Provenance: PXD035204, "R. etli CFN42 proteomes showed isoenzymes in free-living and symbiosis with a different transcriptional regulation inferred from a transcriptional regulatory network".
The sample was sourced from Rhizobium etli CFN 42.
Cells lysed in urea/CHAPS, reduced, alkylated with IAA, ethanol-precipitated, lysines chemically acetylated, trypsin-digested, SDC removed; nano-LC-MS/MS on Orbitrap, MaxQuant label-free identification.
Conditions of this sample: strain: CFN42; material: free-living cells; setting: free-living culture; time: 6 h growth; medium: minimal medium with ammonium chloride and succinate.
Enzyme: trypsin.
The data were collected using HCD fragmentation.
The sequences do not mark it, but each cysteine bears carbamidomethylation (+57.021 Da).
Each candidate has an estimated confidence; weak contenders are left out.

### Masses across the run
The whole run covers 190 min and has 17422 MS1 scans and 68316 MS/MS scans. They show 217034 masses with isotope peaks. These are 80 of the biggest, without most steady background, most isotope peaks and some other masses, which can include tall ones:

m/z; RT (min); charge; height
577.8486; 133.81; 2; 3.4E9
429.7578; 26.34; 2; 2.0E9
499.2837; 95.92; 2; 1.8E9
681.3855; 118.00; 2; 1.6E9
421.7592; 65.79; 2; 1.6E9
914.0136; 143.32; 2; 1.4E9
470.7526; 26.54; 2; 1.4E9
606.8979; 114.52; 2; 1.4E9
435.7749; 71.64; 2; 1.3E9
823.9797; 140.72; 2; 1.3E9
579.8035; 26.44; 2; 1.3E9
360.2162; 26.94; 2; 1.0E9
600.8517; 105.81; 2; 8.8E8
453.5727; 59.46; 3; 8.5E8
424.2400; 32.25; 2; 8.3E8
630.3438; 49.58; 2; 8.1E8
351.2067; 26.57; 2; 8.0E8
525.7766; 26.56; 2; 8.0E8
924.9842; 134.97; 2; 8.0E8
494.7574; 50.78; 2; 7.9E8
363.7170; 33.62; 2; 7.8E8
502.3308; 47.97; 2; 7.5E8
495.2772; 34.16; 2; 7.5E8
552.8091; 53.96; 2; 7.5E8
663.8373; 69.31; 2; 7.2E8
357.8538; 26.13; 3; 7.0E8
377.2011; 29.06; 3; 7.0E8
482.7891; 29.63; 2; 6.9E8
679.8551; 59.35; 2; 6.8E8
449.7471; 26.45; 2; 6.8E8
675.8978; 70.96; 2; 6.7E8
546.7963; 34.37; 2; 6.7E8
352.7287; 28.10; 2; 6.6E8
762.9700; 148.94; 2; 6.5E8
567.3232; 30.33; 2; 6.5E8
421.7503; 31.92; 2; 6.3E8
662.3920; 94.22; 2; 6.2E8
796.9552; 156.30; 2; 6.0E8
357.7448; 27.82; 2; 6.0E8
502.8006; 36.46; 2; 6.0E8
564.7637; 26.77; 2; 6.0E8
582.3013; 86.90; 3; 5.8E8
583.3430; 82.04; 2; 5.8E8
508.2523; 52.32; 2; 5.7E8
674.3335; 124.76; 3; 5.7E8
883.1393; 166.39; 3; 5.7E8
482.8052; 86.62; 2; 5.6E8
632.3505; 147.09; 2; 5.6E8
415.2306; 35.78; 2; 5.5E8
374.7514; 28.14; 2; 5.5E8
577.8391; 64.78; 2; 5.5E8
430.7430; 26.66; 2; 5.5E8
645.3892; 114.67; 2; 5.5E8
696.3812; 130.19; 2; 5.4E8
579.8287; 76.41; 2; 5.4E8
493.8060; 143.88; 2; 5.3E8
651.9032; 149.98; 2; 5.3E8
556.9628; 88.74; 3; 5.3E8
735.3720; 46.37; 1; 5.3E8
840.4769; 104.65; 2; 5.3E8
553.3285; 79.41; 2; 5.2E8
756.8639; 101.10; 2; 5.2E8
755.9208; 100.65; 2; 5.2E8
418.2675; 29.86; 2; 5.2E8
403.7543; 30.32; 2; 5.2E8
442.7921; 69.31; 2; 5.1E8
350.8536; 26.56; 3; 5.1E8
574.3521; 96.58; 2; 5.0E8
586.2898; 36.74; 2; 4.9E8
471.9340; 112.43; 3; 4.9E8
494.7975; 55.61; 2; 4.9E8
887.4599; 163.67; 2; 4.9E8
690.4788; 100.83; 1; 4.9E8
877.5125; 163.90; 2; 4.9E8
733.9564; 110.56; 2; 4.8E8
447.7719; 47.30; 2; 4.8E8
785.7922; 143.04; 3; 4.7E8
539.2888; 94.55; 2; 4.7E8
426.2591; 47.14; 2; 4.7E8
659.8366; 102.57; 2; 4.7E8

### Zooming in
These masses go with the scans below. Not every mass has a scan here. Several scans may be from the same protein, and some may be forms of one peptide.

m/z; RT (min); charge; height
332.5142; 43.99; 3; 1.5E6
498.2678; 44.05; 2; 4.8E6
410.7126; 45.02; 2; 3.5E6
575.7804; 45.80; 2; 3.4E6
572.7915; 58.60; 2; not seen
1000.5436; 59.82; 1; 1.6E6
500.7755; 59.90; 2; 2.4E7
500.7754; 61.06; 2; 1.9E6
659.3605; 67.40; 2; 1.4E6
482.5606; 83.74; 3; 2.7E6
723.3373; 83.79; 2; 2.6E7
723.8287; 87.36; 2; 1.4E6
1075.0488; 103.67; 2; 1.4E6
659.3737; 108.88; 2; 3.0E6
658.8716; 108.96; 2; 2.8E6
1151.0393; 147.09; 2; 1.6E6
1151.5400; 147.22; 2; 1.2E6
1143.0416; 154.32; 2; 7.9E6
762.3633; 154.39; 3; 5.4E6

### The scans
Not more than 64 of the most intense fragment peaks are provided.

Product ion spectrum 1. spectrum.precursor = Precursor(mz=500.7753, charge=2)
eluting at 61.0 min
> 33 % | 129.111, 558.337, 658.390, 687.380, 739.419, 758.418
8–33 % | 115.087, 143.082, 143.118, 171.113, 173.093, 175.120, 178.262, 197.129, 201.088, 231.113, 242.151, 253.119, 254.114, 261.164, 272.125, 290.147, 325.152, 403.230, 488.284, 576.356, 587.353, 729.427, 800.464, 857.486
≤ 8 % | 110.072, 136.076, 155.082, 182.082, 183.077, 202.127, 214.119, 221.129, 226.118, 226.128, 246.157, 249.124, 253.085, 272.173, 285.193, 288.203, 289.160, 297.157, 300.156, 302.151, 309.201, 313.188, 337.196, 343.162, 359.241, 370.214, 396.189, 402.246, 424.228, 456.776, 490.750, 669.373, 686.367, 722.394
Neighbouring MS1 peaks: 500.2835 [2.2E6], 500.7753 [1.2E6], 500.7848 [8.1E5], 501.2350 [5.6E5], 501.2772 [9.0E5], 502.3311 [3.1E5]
Candidates:
1) EAAAAVELAR, almost certain, 99%
From: Amino acid ABC transporter, ATP-binding protein (braF, Q2K4Z9)
Assignments: 658.390 [y6]; 587.353 [y5]; 488.284 [y4]; 175.120 [y1]; 729.427 [y7]; 800.464 [y8]; 325.152 [b4-18]; 201.088 [b2]; 173.093 [a2]; 254.114 [b3-18]; 272.125 [b3]; 396.189 [b5-18]; 359.241 [y3]; 183.077 [b2-18]; 343.162 [b4]; 214.119 [internal-AAA]; 246.157 [y2]; 300.156 [internal-AVE]
Further peaks fit a co-eluting peptide: AAVAEGVNLR (2+, m/z 500.28): 143.082 [b2]; 242.151 [b3]; 288.203 [y2]; 313.188 [b4]; 402.246 [y3]; 558.337 [y5]; 687.380 [y6]; 758.418 [y7]; 857.486 [y8]

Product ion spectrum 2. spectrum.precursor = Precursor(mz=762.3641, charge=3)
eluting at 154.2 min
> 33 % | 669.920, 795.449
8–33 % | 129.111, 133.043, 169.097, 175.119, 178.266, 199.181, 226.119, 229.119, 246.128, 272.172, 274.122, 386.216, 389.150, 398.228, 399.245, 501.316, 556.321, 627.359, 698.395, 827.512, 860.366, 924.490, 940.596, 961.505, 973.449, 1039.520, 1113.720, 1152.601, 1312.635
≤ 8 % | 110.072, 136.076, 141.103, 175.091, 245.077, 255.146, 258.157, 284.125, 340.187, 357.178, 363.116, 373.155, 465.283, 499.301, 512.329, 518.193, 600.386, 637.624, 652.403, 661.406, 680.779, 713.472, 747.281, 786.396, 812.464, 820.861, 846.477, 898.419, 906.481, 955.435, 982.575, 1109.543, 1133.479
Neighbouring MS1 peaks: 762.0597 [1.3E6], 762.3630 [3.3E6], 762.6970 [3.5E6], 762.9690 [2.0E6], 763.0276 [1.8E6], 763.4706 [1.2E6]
Candidates:
1) AMCTGPELLCLDEPAAGLNPR, almost certain, 99%
From: Amino acid ABC transporter, ATP-binding protein (braF, Q2K4Z9)
Assignments: 795.449 [y8]; 556.321 [y5]; 627.359 [y6]; 1039.520 [y10]; 398.228 [y8^2]; 698.395 [y7]; 924.490 [y9]; 133.043 [imm(C(cam))]; 272.172 [y2]; 389.150 [internal-CLD]; 860.366 [b8]; 274.122 [internal-LC]; 1152.601 [y11]; 246.128 [internal-LC-28]; 973.449 [b9]; 1312.635 [y12]; 386.216 [y3]; 229.119 [internal-LD]; 175.119 [y1]; 169.097 [internal-PA]; 955.435 [b9-18]; 747.281 [b7]; 518.193 [internal-CLDE]; 141.103 [internal-PA-28]; 1133.479 [b10]; 340.187 [internal-PEL]; 255.146 [y2-17]; 175.091 [a2]; 363.116 [b3]; 499.301 [y4]; 906.481 [y9-18]; 284.125 [internal-GPE]; 245.077 [internal-DE]

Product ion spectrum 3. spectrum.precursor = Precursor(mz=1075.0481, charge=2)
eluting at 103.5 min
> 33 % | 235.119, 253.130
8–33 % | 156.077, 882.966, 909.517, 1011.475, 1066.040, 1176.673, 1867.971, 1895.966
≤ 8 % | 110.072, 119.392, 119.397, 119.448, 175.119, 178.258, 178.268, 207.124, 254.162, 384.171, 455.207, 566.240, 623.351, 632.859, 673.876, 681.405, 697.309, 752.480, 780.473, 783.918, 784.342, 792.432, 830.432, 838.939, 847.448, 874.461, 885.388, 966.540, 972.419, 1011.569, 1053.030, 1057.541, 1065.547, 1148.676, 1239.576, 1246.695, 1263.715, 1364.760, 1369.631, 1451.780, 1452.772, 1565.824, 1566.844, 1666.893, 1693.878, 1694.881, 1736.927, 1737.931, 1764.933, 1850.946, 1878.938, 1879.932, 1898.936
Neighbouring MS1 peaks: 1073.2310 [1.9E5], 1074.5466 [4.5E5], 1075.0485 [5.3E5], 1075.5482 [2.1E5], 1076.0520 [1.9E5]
Candidates: no peptide assigned

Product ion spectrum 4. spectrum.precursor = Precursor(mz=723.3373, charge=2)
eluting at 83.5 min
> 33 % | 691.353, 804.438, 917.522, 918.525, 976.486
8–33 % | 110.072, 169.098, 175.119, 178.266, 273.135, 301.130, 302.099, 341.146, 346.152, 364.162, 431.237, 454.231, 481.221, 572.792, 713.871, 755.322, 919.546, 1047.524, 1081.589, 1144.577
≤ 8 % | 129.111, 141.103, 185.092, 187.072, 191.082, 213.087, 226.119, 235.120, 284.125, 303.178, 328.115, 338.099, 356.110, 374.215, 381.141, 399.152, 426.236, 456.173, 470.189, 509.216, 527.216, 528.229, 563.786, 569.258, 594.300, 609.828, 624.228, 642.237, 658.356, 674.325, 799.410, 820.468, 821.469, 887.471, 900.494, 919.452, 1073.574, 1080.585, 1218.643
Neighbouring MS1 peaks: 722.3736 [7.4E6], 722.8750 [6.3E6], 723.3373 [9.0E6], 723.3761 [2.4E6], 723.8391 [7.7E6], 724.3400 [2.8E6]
Candidates:
1) ADDPAGDLPYGAQR, almost certain, 99%
From: Amino acid ABC transporter, ATP-binding protein (braF, Q2K4Z9)
Assignments: 691.353 [y6]; 976.486 [y9]; 804.438 [y7]; 572.792 [y11^2]; 1047.524 [y10]; 341.146 [internal-DPAG]; 1144.577 [y11]; 302.099 [b3]; 755.322 [b8]; 431.237 [y4]; 175.119 [y1]; 454.231 [internal-PAGDL]; 169.098 [internal-PA]; 399.152 [b4]; 594.300 [y5]; 141.103 [internal-PA-28]; 642.237 [b7]; 187.072 [b2]; 284.125 [internal-DPA]; 470.189 [b5]; 624.228 [b7-18]; 527.216 [b6]; 303.178 [y2]; 226.119 [internal-PAG]; 674.325 [y6-17]; 213.087 [internal-DP]; 328.115 [internal-DDP]; 374.215 [y3]; 185.092 [internal-DP-28]; 381.141 [b4-18]; 563.786 [y11-18^2]

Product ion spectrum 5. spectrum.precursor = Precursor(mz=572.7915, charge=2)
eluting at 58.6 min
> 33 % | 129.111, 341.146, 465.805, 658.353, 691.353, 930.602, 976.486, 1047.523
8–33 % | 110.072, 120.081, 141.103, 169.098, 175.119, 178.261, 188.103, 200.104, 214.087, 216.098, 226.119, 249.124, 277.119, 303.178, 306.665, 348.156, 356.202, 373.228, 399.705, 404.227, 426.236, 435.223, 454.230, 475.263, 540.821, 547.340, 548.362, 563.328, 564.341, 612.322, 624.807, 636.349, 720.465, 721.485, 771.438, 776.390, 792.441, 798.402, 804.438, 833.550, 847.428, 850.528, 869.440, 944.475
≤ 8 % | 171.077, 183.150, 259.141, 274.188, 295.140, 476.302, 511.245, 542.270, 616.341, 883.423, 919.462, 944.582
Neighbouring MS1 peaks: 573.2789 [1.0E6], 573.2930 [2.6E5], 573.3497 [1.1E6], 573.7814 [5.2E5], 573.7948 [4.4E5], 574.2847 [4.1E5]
Against scan 4, this peptide measures about 301.09 Da lighter. The peaks in common include scan 4's y1, y2, y6, y7, y9 and y10. Shifted by that mass: that scan's b5 to 169.098 (b2 here), b6 to 226.119 (b3 here), b7 to 341.146 (b4 here), b8 to 454.230 (b5 here).
Candidates:
1) PAGDLPYGAQR, almost certain, 99%
From: Amino acid ABC transporter, ATP-binding protein (braF, Q2K4Z9)
Assignments: 691.353 [y6]; 976.486 [y9]; 341.146 [b4]; 1047.523 [y10]; 356.202 [y3-18]; 175.119 [y1]; 804.438 [y7]; 141.103 [a2]; 169.098 [b2]; 426.236 [a5]; 454.230 [b5]; 226.119 [b3]; 303.178 [y2]; 919.462 [y8]

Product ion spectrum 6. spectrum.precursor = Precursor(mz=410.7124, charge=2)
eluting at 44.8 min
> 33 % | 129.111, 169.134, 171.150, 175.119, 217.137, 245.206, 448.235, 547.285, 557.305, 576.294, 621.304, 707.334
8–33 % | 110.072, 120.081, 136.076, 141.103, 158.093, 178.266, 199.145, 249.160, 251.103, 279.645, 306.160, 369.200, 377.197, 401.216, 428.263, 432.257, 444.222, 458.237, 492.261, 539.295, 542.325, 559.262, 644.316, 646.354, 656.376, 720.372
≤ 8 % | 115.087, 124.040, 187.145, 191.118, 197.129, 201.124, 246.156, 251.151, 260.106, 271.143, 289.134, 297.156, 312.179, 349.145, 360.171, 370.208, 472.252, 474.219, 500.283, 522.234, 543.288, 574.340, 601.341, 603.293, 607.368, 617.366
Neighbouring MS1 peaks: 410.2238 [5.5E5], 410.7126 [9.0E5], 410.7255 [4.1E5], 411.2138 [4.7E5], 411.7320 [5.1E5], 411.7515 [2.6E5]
Candidates:
1) LMQAAMR, almost certain, 99%
From: Ribosomal-protein-alanine N-acetyltransferase protein (rimI, Q2KD85)
Assignments: 576.294 [y5]; 175.119 [y1]; 217.137 [a2]; 448.235 [y4]; 707.334 [y6]; 559.262 [y5-17]; 377.197 [y3]; 158.093 [y1-17]; 306.160 [y2]; 289.134 [y2-17]; 360.171 [y3-17]; 271.143 [internal-QAA]

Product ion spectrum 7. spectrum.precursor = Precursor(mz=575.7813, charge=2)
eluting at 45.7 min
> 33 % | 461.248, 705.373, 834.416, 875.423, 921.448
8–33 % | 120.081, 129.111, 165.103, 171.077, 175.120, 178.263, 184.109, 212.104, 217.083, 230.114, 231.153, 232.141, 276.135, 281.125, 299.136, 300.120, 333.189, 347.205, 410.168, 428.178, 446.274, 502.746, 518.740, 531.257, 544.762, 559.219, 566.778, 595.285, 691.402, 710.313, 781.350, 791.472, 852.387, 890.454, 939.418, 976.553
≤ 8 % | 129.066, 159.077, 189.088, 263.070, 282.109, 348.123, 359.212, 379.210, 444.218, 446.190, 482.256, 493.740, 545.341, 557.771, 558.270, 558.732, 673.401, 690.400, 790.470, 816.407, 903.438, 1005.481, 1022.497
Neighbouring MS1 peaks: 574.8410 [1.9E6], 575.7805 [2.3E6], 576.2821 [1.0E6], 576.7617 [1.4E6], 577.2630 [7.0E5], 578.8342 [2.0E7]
Candidates:
1) AGTSEMIQTGR, almost certain, 99%
From: Thiamine-phosphate synthase (thiEe, Q2K0X6)
Assignments: 705.373 [y6]; 921.448 [y8]; 461.248 [y4]; 834.416 [y7]; 333.189 [y3]; 212.104 [b3-18]; 175.120 [y1]; 502.746 [y9-18^2]; 230.114 [b3]; 232.141 [y2]; 299.136 [b4-18]; 428.178 [b5-18]; 566.778 [parent-18^2]; 559.219 [b6-18]; 531.257 [y10-18^2]; 217.083 [internal-SE]; 171.077 [internal-TS-18]; 159.077 [internal-GT]; 816.407 [y7-18]; 1022.497 [y9]; 189.088 [internal-TS]; 903.438 [y8-18]; 348.123 [internal-SEM]; 446.190 [b5]; 129.066 [b2]; 444.218 [y4-17]
Further peaks fit a co-eluting peptide: M[Oxidation]DGCQVVATR (2+, m/z 576.76): 263.070 [b2]; 347.205 [y3]; 446.274 [y4]; 545.341 [y5]; 673.401 [y6]; 890.454 [y8]; 1005.481 [y9]

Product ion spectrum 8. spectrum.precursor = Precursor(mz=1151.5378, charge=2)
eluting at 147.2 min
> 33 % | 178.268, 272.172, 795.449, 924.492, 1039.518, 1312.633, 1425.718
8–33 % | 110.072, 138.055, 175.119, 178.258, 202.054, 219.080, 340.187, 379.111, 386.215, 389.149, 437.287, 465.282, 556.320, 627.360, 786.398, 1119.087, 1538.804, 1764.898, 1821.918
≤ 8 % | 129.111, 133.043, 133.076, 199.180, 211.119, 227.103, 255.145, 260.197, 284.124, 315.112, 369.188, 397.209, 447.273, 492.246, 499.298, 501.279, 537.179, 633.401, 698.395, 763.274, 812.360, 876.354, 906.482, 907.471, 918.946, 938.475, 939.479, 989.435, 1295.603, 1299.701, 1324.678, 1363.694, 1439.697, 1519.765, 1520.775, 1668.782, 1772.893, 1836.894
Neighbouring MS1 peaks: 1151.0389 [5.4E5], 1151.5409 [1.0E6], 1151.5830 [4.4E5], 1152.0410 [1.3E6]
Candidates:
1) AM[Oxidation]CTGPELLCLDEPAAGLNPR as its M+1 isotope, almost certain, 99%
From: Amino acid ABC transporter, ATP-binding protein (braF, Q2K4Z9)
Assignments: 795.449 [y8]; 1312.633 [y12]; 1425.718 [y13]; 924.492 [y9]; 1039.518 [y10]; 272.172 [y2]; 556.320 [y5]; 1538.804 [y14]; 386.215 [y3]; 1764.898 [y16]; 627.360 [y6]; 219.080 [b2]; 1821.918 [y17]; 389.149 [internal-CLD]; 340.187 [internal-PEL]; 175.119 [y1]; 379.111 [b3]; 763.274 [b7]; 876.354 [b8]; 227.103 [internal-PE]; 698.395 [y7]; 1295.603 [y12-17]; 499.298 [y4]; 906.482 [y9-18]; 255.145 [y2-17]; 369.188 [y3-17]; 284.124 [internal-GPE]; 812.360 [b8-64]; 315.112 [b3-64]; 907.471 [y9-17]; 537.179 [b5]; 397.209 [internal-GPEL]; 133.043 [imm(C(cam))]

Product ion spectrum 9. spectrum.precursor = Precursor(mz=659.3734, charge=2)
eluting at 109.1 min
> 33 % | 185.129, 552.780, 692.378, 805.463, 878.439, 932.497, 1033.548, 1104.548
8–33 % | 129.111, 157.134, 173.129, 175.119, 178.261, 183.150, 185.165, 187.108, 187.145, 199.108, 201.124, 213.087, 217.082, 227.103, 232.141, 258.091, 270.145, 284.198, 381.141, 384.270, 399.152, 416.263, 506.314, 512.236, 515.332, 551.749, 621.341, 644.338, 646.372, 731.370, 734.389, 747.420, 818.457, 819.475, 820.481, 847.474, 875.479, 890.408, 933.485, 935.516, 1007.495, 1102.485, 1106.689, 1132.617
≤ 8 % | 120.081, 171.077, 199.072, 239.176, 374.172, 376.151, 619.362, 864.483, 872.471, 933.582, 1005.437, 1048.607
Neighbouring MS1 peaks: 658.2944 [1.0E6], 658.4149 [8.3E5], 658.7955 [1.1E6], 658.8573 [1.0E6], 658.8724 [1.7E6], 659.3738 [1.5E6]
Candidates:
1) LAVTGGATMVQLR as its M+1 isotope, almost certain, 99%
From: Thiamine-phosphate synthase (thiEe, Q2K0X6)
Assignments: 1033.548 [y10]; 932.497 [y9]; 185.129 [b2]; 875.479 [y8]; 747.420 [y6]; 175.119 [y1]; 157.134 [a2]; 1132.617 [y11]; 818.457 [y7]; 284.198 [b3]; 646.372 [y5]; 515.332 [y4]; 416.263 [y3]

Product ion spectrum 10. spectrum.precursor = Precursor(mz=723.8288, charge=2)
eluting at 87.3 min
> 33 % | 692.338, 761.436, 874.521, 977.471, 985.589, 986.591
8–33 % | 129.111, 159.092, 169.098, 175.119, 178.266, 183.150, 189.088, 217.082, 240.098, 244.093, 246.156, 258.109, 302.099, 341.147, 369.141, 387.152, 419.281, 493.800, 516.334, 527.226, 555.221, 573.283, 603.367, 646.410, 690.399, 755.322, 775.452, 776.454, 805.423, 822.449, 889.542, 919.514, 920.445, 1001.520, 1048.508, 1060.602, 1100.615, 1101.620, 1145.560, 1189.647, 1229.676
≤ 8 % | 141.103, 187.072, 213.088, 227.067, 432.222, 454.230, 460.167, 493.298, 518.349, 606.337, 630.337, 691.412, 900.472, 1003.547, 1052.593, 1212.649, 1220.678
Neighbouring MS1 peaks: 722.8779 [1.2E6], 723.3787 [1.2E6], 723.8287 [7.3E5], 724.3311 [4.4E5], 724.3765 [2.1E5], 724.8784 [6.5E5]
Compared with scan 4, this peptide measures about 0.98 Da heavier. Shared peaks include scan 4's b2, b3, b8 and y1. Shifted by that mass: that scan's y4 to 432.222, y6 to 692.338, y7 to 805.423, y9 to 977.471, y10 to 1048.508.
Candidates:
1) ADDPAGDLPYGAQ[Deamidated]R, highly likely, 95%
From: Amino acid ABC transporter, ATP-binding protein (braF, Q2K4Z9)
Assignments: 692.338 [y6]; 977.471 [y9]; 805.423 [y7]; 244.093 [internal-AGD]; 1048.508 [y10]; 175.119 [y1]; 573.283 [y11^2]; 341.147 [internal-DPAG]; 1145.560 [y11]; 920.445 [y8]; 302.099 [b3]; 258.109 [internal-GAQ[Deamidated]]; 755.322 [b8]; 187.072 [b2]; 454.230 [internal-PAGDL]; 432.222 [y4]

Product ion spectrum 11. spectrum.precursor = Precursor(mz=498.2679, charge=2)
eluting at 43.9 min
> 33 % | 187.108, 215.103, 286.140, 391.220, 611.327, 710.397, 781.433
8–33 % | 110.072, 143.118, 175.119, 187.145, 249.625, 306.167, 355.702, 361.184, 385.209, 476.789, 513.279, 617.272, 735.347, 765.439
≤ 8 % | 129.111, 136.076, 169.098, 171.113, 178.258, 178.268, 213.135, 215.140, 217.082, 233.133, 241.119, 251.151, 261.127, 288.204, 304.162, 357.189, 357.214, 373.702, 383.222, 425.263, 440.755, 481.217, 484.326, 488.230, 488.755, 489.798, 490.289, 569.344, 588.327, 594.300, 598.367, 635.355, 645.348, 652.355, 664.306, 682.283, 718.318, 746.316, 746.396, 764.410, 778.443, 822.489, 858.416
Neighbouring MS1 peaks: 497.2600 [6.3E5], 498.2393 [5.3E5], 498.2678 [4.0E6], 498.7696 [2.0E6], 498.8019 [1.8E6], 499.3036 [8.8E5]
Candidates:
1) DVAVLHGER, almost certain, 99%
From: Ribosomal-protein-alanine N-acetyltransferase protein (rimI, Q2KD85)
Assignments: 611.327 [y5]; 781.433 [y7]; 187.108 [a2]; 286.140 [b3]; 215.103 [b2]; 710.397 [y6]; 391.220 [y7^2]; 361.184 [y3]; 306.167 [y5^2]; 175.119 [y1]; 385.209 [b4]; 355.702 [y6^2]; 249.625 [y4^2]; 143.118 [internal-VA-28]; 110.072 [imm(H)]; 440.755 [y8^2]; 171.113 [internal-VA]; 357.214 [a4]; 481.217 [y4-17]; 764.410 [y7-17]; 251.151 [internal-LH]; 594.300 [y5-17]; 304.162 [y2]; 635.355 [b6]

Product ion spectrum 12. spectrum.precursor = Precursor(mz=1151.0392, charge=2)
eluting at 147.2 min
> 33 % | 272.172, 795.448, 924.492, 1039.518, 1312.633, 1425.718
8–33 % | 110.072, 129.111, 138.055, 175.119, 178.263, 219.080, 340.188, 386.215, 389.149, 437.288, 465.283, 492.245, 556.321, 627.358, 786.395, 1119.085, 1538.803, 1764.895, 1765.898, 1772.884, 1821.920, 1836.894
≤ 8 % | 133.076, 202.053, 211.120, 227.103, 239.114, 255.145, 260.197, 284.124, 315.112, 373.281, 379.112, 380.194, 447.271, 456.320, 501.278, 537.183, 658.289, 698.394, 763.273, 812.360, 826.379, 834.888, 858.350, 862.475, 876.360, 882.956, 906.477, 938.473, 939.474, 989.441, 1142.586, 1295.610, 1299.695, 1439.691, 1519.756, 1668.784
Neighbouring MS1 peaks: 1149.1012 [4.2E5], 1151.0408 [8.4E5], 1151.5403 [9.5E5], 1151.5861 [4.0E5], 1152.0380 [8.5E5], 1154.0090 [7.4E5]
Compared with scan 2, the neutral mass is about 15.99 Da heavier. The peaks in common include that scan's y3, y5, y6, y7, y8, y9, y10 and y12. Moved by the same mass: that scan's b3 to 379.112, b7 to 763.273, b8 to 876.360, b9 to 989.441.
Candidates:
1) AM[Oxidation]CTGPELLCLDEPAAGLNPR, almost certain, 99%
From: Amino acid ABC transporter, ATP-binding protein (braF, Q2K4Z9)
Assignments: 1312.633 [y12]; 795.448 [y8]; 1425.718 [y13]; 924.492 [y9]; 1039.518 [y10]; 272.172 [y2]; 556.321 [y5]; 1765.898 [y16 isotope]; 219.080 [b2]; 1538.803 [y14]; 386.215 [y3]; 627.358 [y6]; 1821.920 [y17]; 1764.895 [y16]; 340.188 [internal-PEL]; 389.149 [internal-CLD]; 175.119 [y1]; 227.103 [internal-PE]; 379.112 [b3]; 1295.610 [y12-17]; 989.441 [b9]; 906.477 [y9-18]; 812.360 [b8-64]; 284.124 [internal-GPE]; 876.360 [b8]; 763.273 [b7]; 537.183 [b5]; 698.394 [y7]; 858.350 [b8-18]; 882.956 [y16^2]; 315.112 [b3-64]; 255.145 [y2-17]

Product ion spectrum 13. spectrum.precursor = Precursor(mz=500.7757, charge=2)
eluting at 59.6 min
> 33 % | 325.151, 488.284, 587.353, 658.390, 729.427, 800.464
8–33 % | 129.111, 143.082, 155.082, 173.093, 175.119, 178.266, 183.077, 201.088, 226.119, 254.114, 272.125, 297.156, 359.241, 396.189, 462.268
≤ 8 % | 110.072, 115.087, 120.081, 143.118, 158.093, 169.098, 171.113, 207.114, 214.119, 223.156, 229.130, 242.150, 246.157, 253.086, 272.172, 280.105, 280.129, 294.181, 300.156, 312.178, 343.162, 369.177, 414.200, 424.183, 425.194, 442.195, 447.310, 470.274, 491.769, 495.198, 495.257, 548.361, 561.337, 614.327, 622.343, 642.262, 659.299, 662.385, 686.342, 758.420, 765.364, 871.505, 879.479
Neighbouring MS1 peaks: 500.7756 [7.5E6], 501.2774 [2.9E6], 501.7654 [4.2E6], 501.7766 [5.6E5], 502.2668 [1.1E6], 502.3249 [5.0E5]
The same precursor as scan 1. Recurring here: that scan's y1, y2, y3, y4, y5, y6, y7 and y8.
Candidates:
1) EAAAAVELAR, almost certain, 99%
From: Amino acid ABC transporter, ATP-binding protein (braF, Q2K4Z9)
Assignments: 658.390 [y6]; 587.353 [y5]; 488.284 [y4]; 729.427 [y7]; 800.464 [y8]; 325.151 [b4-18]; 173.093 [a2]; 254.114 [b3-18]; 201.088 [b2]; 359.241 [y3]; 175.119 [y1]; 396.189 [b5-18]; 272.125 [b3]; 183.077 [b2-18]; 143.082 [internal-AA]; 115.087 [internal-AA-28]; 246.157 [y2]; 214.119 [internal-AAA]; 343.162 [b4]; 491.769 [parent-18^2]; 143.118 [internal-AV-28]; 871.505 [y9]; 414.200 [b5]; 495.257 [b6-18]; 171.113 [internal-AV]; 242.150 [internal-AAV]; 294.181 [y5^2]; 470.274 [y4-18]; 300.156 [internal-AVE]; 158.093 [y1-17]; 229.130 [y2-17]

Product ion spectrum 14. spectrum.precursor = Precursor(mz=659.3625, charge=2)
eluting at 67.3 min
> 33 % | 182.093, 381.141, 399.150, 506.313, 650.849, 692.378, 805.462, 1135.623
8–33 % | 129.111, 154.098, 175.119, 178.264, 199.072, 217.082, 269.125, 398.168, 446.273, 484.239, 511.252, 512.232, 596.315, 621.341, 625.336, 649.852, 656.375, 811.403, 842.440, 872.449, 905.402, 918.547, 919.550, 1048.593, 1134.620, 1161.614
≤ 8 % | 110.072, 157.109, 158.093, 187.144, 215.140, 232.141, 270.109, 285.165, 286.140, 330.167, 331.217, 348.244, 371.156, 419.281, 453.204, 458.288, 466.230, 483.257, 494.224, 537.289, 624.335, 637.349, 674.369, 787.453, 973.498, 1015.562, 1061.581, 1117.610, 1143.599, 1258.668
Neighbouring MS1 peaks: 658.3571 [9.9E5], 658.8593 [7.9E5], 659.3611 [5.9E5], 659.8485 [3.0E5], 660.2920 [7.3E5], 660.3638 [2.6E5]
Candidates:
1) RTSAELVDTLGR, highly likely, 90%
From: Hypothetical conserved protein (RHE_CH03082, Q2K5N8)
Assignments: 650.849 [parent-17^2]; 175.119 [y1]; 872.449 [b8]; 446.273 [y4]; 1161.614 [y11]; 1143.599 [b11]; 158.093 [y1-17]; 973.498 [b9]; 157.109 [y1-18]; 232.141 [y2]

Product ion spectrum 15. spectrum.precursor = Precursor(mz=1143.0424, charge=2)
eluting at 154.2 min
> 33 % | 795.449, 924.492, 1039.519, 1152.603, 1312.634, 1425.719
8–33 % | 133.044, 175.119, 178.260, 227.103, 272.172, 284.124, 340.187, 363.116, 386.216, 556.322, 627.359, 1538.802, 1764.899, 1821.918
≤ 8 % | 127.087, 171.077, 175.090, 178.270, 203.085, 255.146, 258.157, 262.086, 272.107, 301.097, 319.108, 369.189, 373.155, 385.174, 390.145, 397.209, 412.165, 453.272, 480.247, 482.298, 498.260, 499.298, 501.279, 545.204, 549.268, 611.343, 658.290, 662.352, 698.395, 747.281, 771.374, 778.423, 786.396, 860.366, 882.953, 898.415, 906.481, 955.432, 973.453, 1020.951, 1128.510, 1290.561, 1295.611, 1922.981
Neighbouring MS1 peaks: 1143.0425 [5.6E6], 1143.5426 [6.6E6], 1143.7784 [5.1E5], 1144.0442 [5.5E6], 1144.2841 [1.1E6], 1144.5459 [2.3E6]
Same neutral mass as scan 2, at another charge and at about the same time. The peaks in common include that scan's y5, y6, y7, y8, y9, y10, y11 and y12.
Candidates:
1) AMCTGPELLCLDEPAAGLNPR, almost certain, 99%
From: Amino acid ABC transporter, ATP-binding protein (braF, Q2K4Z9)
Assignments: 1312.634 [y12]; 795.449 [y8]; 1425.719 [y13]; 924.492 [y9]; 1039.519 [y10]; 1152.603 [y11]; 272.172 [y2]; 556.322 [y5]; 1538.802 [y14]; 340.187 [internal-PEL]; 1764.899 [y16]; 386.216 [y3]; 133.044 [imm(C(cam))]; 627.359 [y6]; 227.103 [internal-PE]; 284.124 [internal-GPE]; 1821.918 [y17]; 363.116 [b3]; 175.119 [y1]; 175.090 [a2]; 955.432 [b9-18]; 906.481 [y9-18]; 1295.611 [y12-17]; 860.366 [b8]; 203.085 [b2]; 397.209 [internal-GPEL]; 747.281 [b7]; 973.453 [b9]; 698.395 [y7]; 369.189 [y3-17]; 301.097 [internal-CTG-18]; 255.146 [y2-17]; 262.086 [internal-CT]; 319.108 [internal-CTG]; 453.272 [internal-PELL]; 499.298 [y4]; 778.423 [y8-17]; 385.174 [internal-TGPE]; 882.953 [y16^2]; 1922.981 [y18]

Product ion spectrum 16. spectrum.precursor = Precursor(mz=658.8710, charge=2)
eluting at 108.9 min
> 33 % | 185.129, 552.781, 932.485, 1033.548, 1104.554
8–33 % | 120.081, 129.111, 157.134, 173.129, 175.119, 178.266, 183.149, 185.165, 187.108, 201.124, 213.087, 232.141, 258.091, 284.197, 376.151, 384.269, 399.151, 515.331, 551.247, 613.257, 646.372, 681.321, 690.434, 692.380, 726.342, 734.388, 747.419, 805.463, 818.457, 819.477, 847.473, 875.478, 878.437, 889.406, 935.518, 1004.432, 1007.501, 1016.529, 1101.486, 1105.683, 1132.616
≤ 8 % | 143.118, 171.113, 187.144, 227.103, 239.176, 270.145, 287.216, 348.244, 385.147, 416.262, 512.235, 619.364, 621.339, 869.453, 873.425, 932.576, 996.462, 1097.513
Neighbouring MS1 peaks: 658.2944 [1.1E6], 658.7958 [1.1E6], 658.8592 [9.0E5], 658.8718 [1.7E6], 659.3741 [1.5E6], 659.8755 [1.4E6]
Candidates:
1) LAVTGGATMVQLR, almost certain, 99%
From: Thiamine-phosphate synthase (thiEe, Q2K0X6)
Assignments: 1033.548 [y10]; 185.129 [b2]; 875.478 [y8]; 747.419 [y6]; 175.119 [y1]; 157.134 [a2]; 1132.616 [y11]; 646.372 [y5]; 818.457 [y7]; 284.197 [b3]; 515.331 [y4]; 1016.529 [y10-17]; 416.262 [y3]

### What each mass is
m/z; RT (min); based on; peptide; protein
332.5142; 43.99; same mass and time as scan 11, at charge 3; DVAVLHGER; rimI
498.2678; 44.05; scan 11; DVAVLHGER; rimI
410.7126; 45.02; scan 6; LMQAAMR; rimI
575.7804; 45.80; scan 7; AGTSEMIQTGR; thiEe
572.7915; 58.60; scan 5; PAGDLPYGAQR; braF
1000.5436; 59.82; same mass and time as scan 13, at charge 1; EAAAAVELAR; braF
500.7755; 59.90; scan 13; EAAAAVELAR; braF
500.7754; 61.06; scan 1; EAAAAVELAR; braF
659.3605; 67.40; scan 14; RTSAELVDTLGR; Hypothetical conserved protein (Q2K5N8)
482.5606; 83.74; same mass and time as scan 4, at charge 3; ADDPAGDLPYGAQR; braF
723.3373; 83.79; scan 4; ADDPAGDLPYGAQR; braF
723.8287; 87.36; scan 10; ADDPAGDLPYGAQ[Deamidated]R; braF
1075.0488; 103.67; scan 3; unknown; -
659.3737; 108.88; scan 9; LAVTGGATMVQLR as its M+1 isotope; thiEe
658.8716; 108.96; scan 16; LAVTGGATMVQLR; thiEe
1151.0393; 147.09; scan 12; AM[Oxidation]CTGPELLCLDEPAAGLNPR; braF
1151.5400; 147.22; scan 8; AM[Oxidation]CTGPELLCLDEPAAGLNPR as its M+1 isotope; braF
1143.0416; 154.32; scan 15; AMCTGPELLCLDEPAAGLNPR; braF
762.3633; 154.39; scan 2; AMCTGPELLCLDEPAAGLNPR; braF

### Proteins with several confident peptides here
- Scans 1, 2, 4, 5, 8, 10, 12, 13 and 15: 4 peptides of Amino acid ABC transporter, ATP-binding protein (braF, Q2K4Z9). These scans cover residues 143-152, 164-177 and 184-204 of its 291 residues.
- Scans 6 and 11: 2 peptides of Ribosomal-protein-alanine N-acetyltransferase protein (rimI, Q2KD85). These scans cover residues 24-32 and 100-106 of its 164 residues.
- Scans 7, 9 and 16: 2 peptides of Thiamine-phosphate synthase (thiEe, Q2K0X6). These scans cover residues 28-40 and 44-54 of its 211 residues.